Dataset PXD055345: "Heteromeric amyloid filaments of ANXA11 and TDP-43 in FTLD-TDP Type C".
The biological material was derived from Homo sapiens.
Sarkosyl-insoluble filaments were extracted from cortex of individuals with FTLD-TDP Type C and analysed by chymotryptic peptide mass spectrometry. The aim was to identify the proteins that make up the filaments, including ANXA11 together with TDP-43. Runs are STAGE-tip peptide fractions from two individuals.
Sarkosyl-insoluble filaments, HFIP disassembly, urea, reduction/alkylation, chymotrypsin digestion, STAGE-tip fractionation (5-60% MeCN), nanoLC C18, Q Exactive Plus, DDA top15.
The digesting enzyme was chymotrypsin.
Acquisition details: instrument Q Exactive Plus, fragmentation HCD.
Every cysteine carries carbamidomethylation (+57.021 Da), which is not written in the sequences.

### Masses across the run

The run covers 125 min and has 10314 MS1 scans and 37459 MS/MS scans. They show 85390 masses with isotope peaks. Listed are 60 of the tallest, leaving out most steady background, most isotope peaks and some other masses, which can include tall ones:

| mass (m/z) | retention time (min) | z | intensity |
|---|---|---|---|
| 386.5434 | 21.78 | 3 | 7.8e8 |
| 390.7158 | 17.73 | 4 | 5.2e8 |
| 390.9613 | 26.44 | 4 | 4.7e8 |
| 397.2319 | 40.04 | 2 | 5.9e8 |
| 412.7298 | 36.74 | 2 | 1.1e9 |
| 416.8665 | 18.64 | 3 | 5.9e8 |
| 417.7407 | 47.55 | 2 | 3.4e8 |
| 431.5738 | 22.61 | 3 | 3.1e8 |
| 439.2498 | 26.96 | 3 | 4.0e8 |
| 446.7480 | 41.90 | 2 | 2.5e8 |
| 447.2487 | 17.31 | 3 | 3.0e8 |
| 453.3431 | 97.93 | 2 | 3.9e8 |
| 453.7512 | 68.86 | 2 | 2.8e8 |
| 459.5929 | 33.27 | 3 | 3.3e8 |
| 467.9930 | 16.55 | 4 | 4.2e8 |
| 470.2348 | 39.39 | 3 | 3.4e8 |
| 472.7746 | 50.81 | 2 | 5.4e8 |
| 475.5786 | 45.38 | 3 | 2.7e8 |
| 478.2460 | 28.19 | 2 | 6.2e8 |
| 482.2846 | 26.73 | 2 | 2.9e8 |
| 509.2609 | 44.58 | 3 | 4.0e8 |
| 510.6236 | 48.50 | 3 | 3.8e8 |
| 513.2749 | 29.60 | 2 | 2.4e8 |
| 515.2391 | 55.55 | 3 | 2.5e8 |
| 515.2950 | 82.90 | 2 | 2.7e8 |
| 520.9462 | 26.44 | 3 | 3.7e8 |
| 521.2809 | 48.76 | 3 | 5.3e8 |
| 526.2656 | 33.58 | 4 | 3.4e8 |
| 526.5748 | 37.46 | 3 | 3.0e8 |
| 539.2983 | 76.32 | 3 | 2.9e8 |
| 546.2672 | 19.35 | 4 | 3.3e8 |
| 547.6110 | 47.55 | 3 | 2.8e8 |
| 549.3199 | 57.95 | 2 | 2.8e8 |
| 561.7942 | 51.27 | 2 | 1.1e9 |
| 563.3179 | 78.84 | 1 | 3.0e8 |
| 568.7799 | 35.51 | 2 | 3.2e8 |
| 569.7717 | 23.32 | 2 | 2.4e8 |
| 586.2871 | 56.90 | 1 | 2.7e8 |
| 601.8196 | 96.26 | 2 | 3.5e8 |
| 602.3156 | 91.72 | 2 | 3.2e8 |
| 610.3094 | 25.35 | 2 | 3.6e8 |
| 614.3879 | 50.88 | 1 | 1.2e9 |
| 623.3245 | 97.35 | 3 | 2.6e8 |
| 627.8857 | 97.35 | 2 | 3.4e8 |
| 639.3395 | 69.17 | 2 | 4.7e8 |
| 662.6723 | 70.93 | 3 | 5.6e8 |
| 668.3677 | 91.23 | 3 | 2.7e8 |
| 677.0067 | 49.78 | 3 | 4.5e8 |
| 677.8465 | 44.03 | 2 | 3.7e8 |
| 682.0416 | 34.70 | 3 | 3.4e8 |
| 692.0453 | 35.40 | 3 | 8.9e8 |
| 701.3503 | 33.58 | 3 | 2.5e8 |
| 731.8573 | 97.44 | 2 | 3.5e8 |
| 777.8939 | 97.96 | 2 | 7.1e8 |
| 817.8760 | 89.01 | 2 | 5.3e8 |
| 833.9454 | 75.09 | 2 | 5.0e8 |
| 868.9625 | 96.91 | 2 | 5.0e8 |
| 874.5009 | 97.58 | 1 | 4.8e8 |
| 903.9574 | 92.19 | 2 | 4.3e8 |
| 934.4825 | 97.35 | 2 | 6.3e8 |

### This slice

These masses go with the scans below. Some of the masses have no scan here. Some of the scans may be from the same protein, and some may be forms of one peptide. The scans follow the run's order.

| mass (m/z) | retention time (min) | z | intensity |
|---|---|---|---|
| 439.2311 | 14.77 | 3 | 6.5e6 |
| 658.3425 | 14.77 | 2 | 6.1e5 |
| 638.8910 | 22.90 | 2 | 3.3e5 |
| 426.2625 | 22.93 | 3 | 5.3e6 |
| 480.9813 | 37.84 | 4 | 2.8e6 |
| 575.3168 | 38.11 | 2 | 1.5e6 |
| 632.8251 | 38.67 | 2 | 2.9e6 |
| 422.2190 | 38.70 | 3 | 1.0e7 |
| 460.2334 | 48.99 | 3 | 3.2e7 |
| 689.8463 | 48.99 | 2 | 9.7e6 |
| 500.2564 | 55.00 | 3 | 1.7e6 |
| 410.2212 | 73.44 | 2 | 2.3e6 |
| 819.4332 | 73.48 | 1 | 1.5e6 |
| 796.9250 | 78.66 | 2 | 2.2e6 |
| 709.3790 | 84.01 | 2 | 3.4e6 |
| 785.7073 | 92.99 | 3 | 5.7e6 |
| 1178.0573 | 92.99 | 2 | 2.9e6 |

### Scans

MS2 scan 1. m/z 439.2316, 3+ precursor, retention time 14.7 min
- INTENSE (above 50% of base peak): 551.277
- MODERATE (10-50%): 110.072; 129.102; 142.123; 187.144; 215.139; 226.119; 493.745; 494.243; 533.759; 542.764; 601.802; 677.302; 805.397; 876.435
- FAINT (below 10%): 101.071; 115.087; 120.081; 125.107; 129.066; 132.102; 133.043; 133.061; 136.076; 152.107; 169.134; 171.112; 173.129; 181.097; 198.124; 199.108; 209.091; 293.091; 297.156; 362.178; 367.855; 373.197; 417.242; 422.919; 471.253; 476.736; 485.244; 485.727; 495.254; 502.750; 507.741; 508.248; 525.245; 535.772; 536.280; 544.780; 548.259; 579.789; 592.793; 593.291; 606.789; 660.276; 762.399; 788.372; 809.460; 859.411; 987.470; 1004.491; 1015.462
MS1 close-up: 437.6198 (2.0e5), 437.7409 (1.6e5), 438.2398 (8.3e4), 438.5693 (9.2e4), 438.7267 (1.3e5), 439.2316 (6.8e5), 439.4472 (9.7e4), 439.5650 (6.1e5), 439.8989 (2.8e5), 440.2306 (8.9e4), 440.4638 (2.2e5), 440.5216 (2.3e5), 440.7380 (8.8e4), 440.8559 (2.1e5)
Fragment assignments: 133.061 is y1, 293.091 is y2, 548.259 is y4, 677.302 is y5, 805.397 is y6, 876.435 is y7, 1004.491 is y8, 502.750 is y8²⁺, 551.277 is y9²⁺, 367.855 is y9³⁺, 601.802 is y10²⁺, 215.139 is b2, 660.276 is y5-NH3, 788.372 is y6-NH3, 859.411 is y7-NH3, 987.470 is y8-NH3, 493.745 is y8-H2O²⁺, 542.764 is y9-NH3²⁺, 592.793 is y10-H2O²⁺, 593.291 is y10-NH3²⁺, 187.144 is a2, 171.112 is internal TP-CO, 181.097 is internal TP-H2O, 198.124 is internal PQ-CO, 199.108 is internal TP, 226.119 is internal PQ, 297.156 is internal PQA, 101.071 is Q immonium, 133.043 is C(cam) immonium
Candidate peptides:
  ITPQAKERVCN (0.99)
Protein: Methylmalonate-semialdehyde/malonate-semialdehyde dehydrogenase [acylating], mitochondrial (ALDH6A1, Q02252)

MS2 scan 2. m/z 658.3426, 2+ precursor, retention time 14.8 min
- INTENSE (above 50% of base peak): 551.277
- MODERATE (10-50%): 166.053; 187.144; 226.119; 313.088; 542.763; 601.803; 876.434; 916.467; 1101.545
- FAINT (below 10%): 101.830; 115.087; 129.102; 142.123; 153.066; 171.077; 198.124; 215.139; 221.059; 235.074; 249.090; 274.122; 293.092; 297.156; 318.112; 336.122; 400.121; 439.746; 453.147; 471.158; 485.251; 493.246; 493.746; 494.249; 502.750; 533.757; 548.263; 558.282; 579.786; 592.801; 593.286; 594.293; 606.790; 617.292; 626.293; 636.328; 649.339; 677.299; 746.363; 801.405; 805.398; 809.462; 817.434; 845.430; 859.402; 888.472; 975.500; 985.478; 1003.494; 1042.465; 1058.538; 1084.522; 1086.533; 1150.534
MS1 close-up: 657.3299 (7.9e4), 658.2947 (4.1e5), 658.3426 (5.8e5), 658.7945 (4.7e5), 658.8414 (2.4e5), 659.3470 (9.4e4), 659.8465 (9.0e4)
The same neutral mass as scan 1, in a different charge state and at about the same time. Recurring here: that scan's y2, y4, y5, y6, y7, y8²⁺, y9²⁺ and y10²⁺.
Fragment assignments: 293.092 is y2, 548.263 is y4, 677.299 is y5, 805.398 is y6, 876.434 is y7, 502.750 is y8²⁺, 1101.545 is y9, 551.277 is y9²⁺, 601.803 is y10²⁺, 215.139 is b2, 859.402 is y7-NH3, 493.746 is y8-H2O²⁺, 1084.522 is y9-NH3, 542.763 is y9-NH3²⁺, 592.801 is y10-H2O²⁺, 593.286 is y10-NH3²⁺, 187.144 is a2, 649.339 is precursor-H2O²⁺, 198.124 is internal PQ-CO, 226.119 is internal PQ, 297.156 is internal PQA
Candidate peptides:
  ITPQAKERVCN (0.99)
Protein: Methylmalonate-semialdehyde/malonate-semialdehyde dehydrogenase [acylating], mitochondrial (ALDH6A1, Q02252)

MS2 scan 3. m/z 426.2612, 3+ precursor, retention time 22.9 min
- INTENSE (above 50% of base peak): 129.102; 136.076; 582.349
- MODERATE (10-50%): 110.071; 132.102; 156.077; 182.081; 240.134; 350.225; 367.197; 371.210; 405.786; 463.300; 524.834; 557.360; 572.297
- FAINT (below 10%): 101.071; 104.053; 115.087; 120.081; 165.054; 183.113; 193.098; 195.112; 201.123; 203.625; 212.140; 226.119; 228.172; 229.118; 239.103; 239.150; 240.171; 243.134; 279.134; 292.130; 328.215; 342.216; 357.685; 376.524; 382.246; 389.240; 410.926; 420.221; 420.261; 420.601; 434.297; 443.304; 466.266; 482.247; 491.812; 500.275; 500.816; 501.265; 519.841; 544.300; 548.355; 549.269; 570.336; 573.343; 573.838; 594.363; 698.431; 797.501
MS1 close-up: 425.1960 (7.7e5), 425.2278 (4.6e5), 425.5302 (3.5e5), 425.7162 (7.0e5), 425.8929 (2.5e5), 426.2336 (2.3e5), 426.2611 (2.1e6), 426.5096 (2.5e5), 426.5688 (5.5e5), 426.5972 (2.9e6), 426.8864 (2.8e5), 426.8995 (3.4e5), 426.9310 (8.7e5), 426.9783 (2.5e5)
Fragment assignments: 182.081 is y1, 239.103 is y2, 367.197 is y3, 466.266 is y4, 594.363 is y5, 524.834 is y9²⁺, 350.225 is y9³⁺, 582.349 is y10²⁺, 229.118 is b2, 570.336 is b5, 342.216 is b6²⁺, 519.841 is b9²⁺, 548.355 is b10²⁺, 573.343 is y10-H2O²⁺, 573.838 is y10-NH3²⁺, 201.123 is a2, 420.261 is precursor-H2O³⁺, 136.076 is Y immonium
Candidate peptides:
  LDGRKIKVKGY (0.99)
Protein: Methylmalonate-semialdehyde/malonate-semialdehyde dehydrogenase [acylating], mitochondrial (ALDH6A1, Q02252)

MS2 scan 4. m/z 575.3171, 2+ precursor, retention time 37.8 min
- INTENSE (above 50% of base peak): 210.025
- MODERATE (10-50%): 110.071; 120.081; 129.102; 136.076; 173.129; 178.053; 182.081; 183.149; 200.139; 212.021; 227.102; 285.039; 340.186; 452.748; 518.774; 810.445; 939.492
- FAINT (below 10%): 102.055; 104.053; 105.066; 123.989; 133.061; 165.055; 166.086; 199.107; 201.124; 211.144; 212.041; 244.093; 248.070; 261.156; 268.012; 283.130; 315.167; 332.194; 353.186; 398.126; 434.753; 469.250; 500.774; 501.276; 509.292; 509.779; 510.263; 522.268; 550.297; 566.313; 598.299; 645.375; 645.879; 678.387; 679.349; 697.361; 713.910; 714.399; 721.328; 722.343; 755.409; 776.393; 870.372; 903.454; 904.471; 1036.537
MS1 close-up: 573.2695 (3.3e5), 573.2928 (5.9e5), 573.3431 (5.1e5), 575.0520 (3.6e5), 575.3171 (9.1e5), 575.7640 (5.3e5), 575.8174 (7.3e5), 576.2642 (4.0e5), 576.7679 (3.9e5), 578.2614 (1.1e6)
Fragment assignments: 133.061 is y1, 261.156 is y2, 332.194 is y3, 469.250 is y4, 598.299 is y5, 697.361 is y6, 810.445 is y7, 939.492 is y8, 1036.537 is y9, 518.774 is y9²⁺, 211.144 is b2, 340.186 is b3, 509.292 is b9²⁺, 315.167 is y3-NH3, 679.349 is y6-H2O, 510.263 is y9-NH3²⁺, 500.774 is b9-NH3²⁺, 183.149 is a2, 566.313 is precursor-H2O²⁺, 102.055 is E immonium, 110.071 is H immonium
Candidate peptides:
  LPELVEHAKN (0.99)
Protein: Methylmalonate-semialdehyde/malonate-semialdehyde dehydrogenase [acylating], mitochondrial (ALDH6A1, Q02252)

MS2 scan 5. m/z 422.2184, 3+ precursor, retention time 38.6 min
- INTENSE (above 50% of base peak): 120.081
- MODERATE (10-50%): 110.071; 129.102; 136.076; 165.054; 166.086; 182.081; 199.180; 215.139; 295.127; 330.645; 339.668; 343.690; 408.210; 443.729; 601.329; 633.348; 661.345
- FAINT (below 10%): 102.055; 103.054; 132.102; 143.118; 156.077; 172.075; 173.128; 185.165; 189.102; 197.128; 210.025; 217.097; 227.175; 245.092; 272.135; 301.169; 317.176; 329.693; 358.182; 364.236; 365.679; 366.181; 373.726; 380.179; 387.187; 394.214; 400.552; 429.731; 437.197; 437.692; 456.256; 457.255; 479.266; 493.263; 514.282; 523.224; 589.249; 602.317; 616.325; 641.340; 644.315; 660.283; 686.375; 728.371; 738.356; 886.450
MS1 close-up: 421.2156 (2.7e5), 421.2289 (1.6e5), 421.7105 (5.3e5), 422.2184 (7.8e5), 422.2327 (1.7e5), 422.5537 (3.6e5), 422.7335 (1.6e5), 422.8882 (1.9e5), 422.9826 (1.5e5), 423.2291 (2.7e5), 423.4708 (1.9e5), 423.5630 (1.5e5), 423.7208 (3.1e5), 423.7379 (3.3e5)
Fragment assignments: 166.086 is y1, 227.175 is b2, 364.236 is b3, 686.375 is b6, 343.690 is b6²⁺, 408.210 is b7²⁺, 886.450 is b8, 443.729 is b8²⁺, 493.263 is b9²⁺, 199.180 is a2, 102.055 is E immonium, 110.071 is H immonium, 120.081 is F immonium
Candidate peptides:
  IIHGQHEAVNF (0.99)
Protein: Methylmalonate-semialdehyde/malonate-semialdehyde dehydrogenase [acylating], mitochondrial (ALDH6A1, Q02252)

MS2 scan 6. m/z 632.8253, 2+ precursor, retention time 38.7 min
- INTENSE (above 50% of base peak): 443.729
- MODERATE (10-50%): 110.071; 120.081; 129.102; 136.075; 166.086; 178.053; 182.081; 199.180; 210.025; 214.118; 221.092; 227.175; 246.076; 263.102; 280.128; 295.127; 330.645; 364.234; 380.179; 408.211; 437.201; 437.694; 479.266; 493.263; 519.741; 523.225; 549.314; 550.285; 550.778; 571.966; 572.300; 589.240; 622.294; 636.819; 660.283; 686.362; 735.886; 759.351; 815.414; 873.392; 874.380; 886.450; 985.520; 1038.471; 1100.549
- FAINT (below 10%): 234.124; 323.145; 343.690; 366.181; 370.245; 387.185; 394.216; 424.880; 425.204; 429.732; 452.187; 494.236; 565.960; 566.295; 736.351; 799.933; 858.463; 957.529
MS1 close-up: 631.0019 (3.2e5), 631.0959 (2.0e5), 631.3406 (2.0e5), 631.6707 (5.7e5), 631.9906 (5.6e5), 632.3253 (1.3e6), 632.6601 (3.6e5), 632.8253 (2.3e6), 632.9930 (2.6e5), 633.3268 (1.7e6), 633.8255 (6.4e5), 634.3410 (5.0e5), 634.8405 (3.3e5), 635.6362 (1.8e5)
Same neutral mass as scan 5, at another charge and at about the same time. The peaks in common include that scan's b2, b3, b6²⁺, b7²⁺, b8, b8²⁺, b9²⁺ and y1.
Fragment assignments: 166.086 is y1, 280.128 is y2, 1038.471 is y9, 519.741 is y9²⁺, 227.175 is b2, 364.234 is b3, 549.314 is b5, 343.690 is b6²⁺, 815.414 is b7, 408.211 is b7²⁺, 886.450 is b8, 443.729 is b8²⁺, 985.520 is b9, 493.263 is b9²⁺, 550.285 is b10²⁺, 263.102 is y2-NH3, 199.180 is a2, 957.529 is a9, 214.118 is internal VN, 323.145 is internal HGQ, 452.187 is internal GQHE, 110.071 is H immonium, 120.081 is F immonium
Candidate peptides:
  IIHGQHEAVNF (0.99)
Protein: Methylmalonate-semialdehyde/malonate-semialdehyde dehydrogenase [acylating], mitochondrial (ALDH6A1, Q02252)

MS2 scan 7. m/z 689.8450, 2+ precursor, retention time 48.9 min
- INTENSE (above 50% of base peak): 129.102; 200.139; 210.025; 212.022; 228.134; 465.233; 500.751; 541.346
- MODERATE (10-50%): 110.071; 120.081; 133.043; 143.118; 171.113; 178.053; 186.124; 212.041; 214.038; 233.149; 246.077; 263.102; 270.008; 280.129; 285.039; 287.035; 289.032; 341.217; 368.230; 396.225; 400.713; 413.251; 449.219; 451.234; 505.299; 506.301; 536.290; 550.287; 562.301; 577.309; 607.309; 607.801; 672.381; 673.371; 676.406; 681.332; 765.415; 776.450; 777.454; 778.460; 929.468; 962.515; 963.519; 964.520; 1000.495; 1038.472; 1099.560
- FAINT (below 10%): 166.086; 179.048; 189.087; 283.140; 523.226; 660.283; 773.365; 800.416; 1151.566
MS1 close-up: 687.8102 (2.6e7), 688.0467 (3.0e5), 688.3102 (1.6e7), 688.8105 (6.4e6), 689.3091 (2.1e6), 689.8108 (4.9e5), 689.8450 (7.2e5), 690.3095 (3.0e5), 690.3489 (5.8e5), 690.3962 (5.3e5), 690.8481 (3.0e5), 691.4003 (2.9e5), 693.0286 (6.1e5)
Compared with scan 6, the neutral mass is about 114.04 Da heavier. Recurring here: that scan's y1, y2 and y9. Moved by the same mass, divided by the ion's charge: scan 6's b2 to 341.217 (b3 here), b6²⁺ to 400.713 (b7²⁺ here), b7 to 929.468 (b8 here), b7²⁺ to 465.233 (b8²⁺ here), b8 to 1000.495 (b9 here).
Fragment assignments: 166.086 is y1, 280.129 is y2, 1038.472 is y9, 1151.566 is y10, 228.134 is b2, 341.217 is b3, 800.416 is b7, 400.713 is b7²⁺, 929.468 is b8, 465.233 is b8²⁺, 1000.495 is b9, 500.751 is b9²⁺, 1099.560 is b10, 550.287 is b10²⁺, 607.309 is b11²⁺, 263.102 is y2-NH3, 200.139 is a2, 681.332 is precursor-NH3²⁺, 110.071 is H immonium, 120.081 is F immonium
Candidate peptides:
  NIIHGQHEAVNF (0.99)
Protein: Methylmalonate-semialdehyde/malonate-semialdehyde dehydrogenase [acylating], mitochondrial (ALDH6A1, Q02252)

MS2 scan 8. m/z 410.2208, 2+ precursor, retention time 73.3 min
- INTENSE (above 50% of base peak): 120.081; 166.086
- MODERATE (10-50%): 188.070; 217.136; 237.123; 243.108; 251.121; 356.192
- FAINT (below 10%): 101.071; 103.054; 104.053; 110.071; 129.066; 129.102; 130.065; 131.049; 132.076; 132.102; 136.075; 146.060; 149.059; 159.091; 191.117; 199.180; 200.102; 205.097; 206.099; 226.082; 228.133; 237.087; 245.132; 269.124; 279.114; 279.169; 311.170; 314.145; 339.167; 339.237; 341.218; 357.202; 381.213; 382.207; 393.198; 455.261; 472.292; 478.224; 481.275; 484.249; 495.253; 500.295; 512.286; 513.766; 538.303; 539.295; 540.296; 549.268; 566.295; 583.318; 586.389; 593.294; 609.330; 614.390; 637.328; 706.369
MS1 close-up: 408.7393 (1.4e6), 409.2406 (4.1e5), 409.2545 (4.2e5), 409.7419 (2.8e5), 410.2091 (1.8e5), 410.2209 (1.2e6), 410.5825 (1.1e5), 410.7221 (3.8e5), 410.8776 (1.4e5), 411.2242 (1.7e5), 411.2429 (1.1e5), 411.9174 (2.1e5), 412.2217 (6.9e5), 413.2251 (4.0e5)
Fragment assignments: 166.086 is y1, 237.123 is y2, 243.108 is b2, 356.192 is b3, 455.261 is b4, 512.286 is b5, 583.318 is b6, 226.082 is b2-NH3, 339.167 is b3-NH3, 495.253 is b5-NH3, 566.295 is b6-NH3, 637.328 is b7-NH3, 129.066 is internal GA, 200.102 is internal GAA, 228.133 is internal VGA, 341.218 is internal QLV, 101.071 is Q immonium, 120.081 is F immonium
Candidate peptides:
  NQLVGAAF (0.95)
Protein: Methylmalonate-semialdehyde/malonate-semialdehyde dehydrogenase [acylating], mitochondrial (ALDH6A1, Q02252)

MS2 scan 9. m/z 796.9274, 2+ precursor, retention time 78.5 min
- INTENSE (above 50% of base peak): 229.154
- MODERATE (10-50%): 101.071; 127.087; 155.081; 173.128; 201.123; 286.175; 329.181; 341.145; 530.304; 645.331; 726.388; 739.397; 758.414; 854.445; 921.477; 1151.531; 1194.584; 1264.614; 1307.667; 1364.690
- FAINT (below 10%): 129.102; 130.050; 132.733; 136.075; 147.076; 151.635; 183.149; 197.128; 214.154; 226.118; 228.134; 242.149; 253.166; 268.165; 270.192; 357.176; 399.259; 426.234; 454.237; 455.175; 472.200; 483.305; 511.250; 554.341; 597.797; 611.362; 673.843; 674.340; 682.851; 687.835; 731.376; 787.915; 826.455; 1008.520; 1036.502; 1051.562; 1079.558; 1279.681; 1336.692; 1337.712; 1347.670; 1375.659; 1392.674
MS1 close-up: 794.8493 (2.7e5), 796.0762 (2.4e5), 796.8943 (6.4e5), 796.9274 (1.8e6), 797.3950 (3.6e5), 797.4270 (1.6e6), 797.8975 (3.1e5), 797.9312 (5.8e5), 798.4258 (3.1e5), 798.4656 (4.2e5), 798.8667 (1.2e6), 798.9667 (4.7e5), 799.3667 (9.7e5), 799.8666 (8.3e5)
Fragment assignments: 229.154 is y2, 286.175 is y3, 399.259 is y4, 739.397 is y8, 270.192 is b2, 483.305 is b4, 554.341 is b5, 611.362 is b6, 726.388 is b7, 854.445 is b8, 1008.520 is b10, 1079.558 is b11, 1194.584 is b12, 597.797 is b12²⁺, 1307.667 is b13, 1364.690 is b14, 682.851 is b14²⁺, 731.376 is b15²⁺, 268.165 is y3-H2O, 253.166 is b2-NH3, 645.331 is b13-H2O²⁺, 1347.670 is b14-NH3, 673.843 is b14-H2O²⁺, 674.340 is b14-NH3²⁺, 826.455 is a8, 1051.562 is a11, 1279.681 is a13, 1336.692 is a14, 787.915 is precursor-H2O²⁺, 127.087 is internal PG-CO, 155.081 is internal PG, 226.118 is internal QP, 341.145 is internal DQP, 357.176 is internal GADL, 511.250 is internal PGADLG, 101.071 is Q immonium
Candidate peptides:
  LRVNAGDQPGADLGPL (0.90)
Protein: Methylmalonate-semialdehyde/malonate-semialdehyde dehydrogenase [acylating], mitochondrial (ALDH6A1, Q02252)

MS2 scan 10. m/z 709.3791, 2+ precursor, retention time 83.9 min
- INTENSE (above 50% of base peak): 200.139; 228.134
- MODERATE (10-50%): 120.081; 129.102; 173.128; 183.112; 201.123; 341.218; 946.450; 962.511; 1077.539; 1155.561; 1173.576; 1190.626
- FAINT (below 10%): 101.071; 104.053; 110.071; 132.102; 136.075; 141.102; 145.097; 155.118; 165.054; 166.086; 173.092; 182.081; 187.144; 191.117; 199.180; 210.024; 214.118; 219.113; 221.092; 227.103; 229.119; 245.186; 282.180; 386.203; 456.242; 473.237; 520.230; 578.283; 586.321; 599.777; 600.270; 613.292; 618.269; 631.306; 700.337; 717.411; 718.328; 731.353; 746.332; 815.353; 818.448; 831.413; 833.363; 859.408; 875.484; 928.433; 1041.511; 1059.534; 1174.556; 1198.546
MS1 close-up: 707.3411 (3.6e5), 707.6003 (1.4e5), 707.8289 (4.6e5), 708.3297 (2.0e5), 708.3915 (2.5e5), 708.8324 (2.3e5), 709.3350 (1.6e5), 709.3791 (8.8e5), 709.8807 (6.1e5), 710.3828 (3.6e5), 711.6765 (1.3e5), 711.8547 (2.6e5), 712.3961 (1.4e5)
Fragment assignments: 132.102 is y1, 245.186 is y2, 717.411 is y7, 875.484 is y9, 962.511 is y10, 1077.539 is y11, 1190.626 is y12, 228.134 is b2, 341.218 is b3, 456.242 is b4, 1173.576 is b12, 1059.534 is y11-H2O, 1155.561 is b12-H2O, 578.283 is b12-H2O²⁺, 200.139 is a2, 173.128 is internal SI-CO, 183.112 is internal SI-H2O, 201.123 is internal SI, 229.119 is internal ID, 386.203 is internal KEGA
Candidate peptides:
  NLIDSGTKEGASIL (0.99)
Protein: Methylmalonate-semialdehyde/malonate-semialdehyde dehydrogenase [acylating], mitochondrial (ALDH6A1, Q02252)

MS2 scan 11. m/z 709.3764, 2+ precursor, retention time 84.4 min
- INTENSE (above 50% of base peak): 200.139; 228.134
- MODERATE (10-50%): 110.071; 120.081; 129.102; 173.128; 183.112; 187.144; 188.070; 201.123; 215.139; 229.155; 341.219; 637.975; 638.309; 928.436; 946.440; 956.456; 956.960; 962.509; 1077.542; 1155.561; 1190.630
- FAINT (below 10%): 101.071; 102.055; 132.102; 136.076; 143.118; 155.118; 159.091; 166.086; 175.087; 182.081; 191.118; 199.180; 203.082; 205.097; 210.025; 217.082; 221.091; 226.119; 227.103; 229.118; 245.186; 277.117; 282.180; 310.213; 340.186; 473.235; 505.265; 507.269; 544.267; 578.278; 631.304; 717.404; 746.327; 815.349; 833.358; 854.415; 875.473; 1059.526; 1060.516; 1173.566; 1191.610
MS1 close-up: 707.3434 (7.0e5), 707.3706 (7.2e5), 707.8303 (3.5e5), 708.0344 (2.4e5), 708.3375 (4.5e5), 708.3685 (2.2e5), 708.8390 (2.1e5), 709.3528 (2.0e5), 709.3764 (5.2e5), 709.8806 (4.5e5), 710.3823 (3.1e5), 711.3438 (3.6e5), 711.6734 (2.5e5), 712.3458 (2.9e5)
Same precursor as scan 10. Shared peaks include that scan's b12, y1, y2, y7, y9, y10, y11 and y12.
Fragment assignments: 132.102 is y1, 245.186 is y2, 717.404 is y7, 875.473 is y9, 962.509 is y10, 1077.542 is y11, 1190.630 is y12, 228.134 is b2, 341.219 is b3, 1173.566 is b12, 1059.526 is y11-H2O, 1060.516 is y11-NH3, 1155.561 is b12-H2O, 578.278 is b12-H2O²⁺, 200.139 is a2, 102.055 is E immonium
Candidate peptides:
  NLIDSGTKEGASIL (0.99)
Protein: Methylmalonate-semialdehyde/malonate-semialdehyde dehydrogenase [acylating], mitochondrial (ALDH6A1, Q02252)

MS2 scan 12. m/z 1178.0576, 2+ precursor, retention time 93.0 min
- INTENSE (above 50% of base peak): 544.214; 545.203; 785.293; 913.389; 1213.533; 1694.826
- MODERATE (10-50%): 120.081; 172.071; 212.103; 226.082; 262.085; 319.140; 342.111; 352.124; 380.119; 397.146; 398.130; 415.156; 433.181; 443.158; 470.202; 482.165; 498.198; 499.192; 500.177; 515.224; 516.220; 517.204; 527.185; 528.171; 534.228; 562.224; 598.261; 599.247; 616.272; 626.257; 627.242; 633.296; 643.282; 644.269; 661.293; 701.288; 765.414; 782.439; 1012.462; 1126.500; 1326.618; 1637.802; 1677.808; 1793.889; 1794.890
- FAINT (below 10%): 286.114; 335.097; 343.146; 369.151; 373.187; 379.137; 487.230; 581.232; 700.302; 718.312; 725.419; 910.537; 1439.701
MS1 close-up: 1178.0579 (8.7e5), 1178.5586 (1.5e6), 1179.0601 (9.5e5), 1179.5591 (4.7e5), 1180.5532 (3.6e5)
Fragment assignments: 342.111 is y2, 443.158 is y3, 785.293 is y6, 913.389 is y7, 1012.462 is y8, 1126.500 is y9, 1213.533 is y10, 1326.618 is y11, 1439.701 is y12, 1637.802 is y14, 1694.826 is y15, 1793.889 is y16, 415.156 is b4, 562.224 is b5, 661.293 is b6, 718.312 is b7, 598.261 is y10-H2O²⁺, 1677.808 is y15-NH3, 226.082 is b2-H2O, 397.146 is b4-H2O, 398.130 is b4-NH3, 544.214 is b5-H2O, 545.203 is b5-NH3, 643.282 is b6-H2O, 644.269 is b6-NH3, 700.302 is b7-H2O, 701.288 is b7-NH3, 534.228 is a5, 633.296 is a6, 172.071 is internal NG, 212.103 is internal PN, 262.085 is internal TC, 286.114 is internal NGN, 319.140 is internal GNF, 343.146 is internal PNM, 433.181 is internal NGNF, 120.081 is F immonium, 1794.890 is y16 13C
Candidate peptides:
  ENGNFVGPTIISNVKPNMTCY (0.99)
Protein: Methylmalonate-semialdehyde/malonate-semialdehyde dehydrogenase [acylating], mitochondrial (ALDH6A1, Q02252)

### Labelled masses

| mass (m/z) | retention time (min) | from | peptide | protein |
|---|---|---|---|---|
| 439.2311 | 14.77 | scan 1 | ITPQAKERVCN | ALDH6A1 |
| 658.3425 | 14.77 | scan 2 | ITPQAKERVCN | ALDH6A1 |
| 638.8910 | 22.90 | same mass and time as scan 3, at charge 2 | LDGRKIKVKGY | ALDH6A1 |
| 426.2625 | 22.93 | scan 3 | LDGRKIKVKGY | ALDH6A1 |
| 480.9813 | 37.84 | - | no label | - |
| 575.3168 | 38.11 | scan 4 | LPELVEHAKN | ALDH6A1 |
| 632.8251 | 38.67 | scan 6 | IIHGQHEAVNF | ALDH6A1 |
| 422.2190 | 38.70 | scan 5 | IIHGQHEAVNF | ALDH6A1 |
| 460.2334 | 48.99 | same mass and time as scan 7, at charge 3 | NIIHGQHEAVNF | ALDH6A1 |
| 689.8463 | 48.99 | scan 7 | NIIHGQHEAVNF | ALDH6A1 |
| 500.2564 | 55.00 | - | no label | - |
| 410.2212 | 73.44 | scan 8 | NQLVGAAF | ALDH6A1 |
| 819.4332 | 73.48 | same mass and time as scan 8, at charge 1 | NQLVGAAF | ALDH6A1 |
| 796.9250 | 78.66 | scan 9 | LRVNAGDQPGADLGPL | ALDH6A1 |
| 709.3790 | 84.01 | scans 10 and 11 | NLIDSGTKEGASIL | ALDH6A1 |
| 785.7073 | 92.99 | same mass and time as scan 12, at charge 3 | ENGNFVGPTIISNVKPNMTCY | ALDH6A1 |
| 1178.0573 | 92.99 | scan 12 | ENGNFVGPTIISNVKPNMTCY | ALDH6A1 |

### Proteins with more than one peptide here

- Scans 1, 2, 3, 4, 5, 6, 7, 8, 9, 10, 11 and 12: 9 peptides of Methylmalonate-semialdehyde/malonate-semialdehyde dehydrogenase [acylating], mitochondrial (ALDH6A1, Q02252). These scans cover residues 236-247, 303-310 and 333-414 of its 535 residues.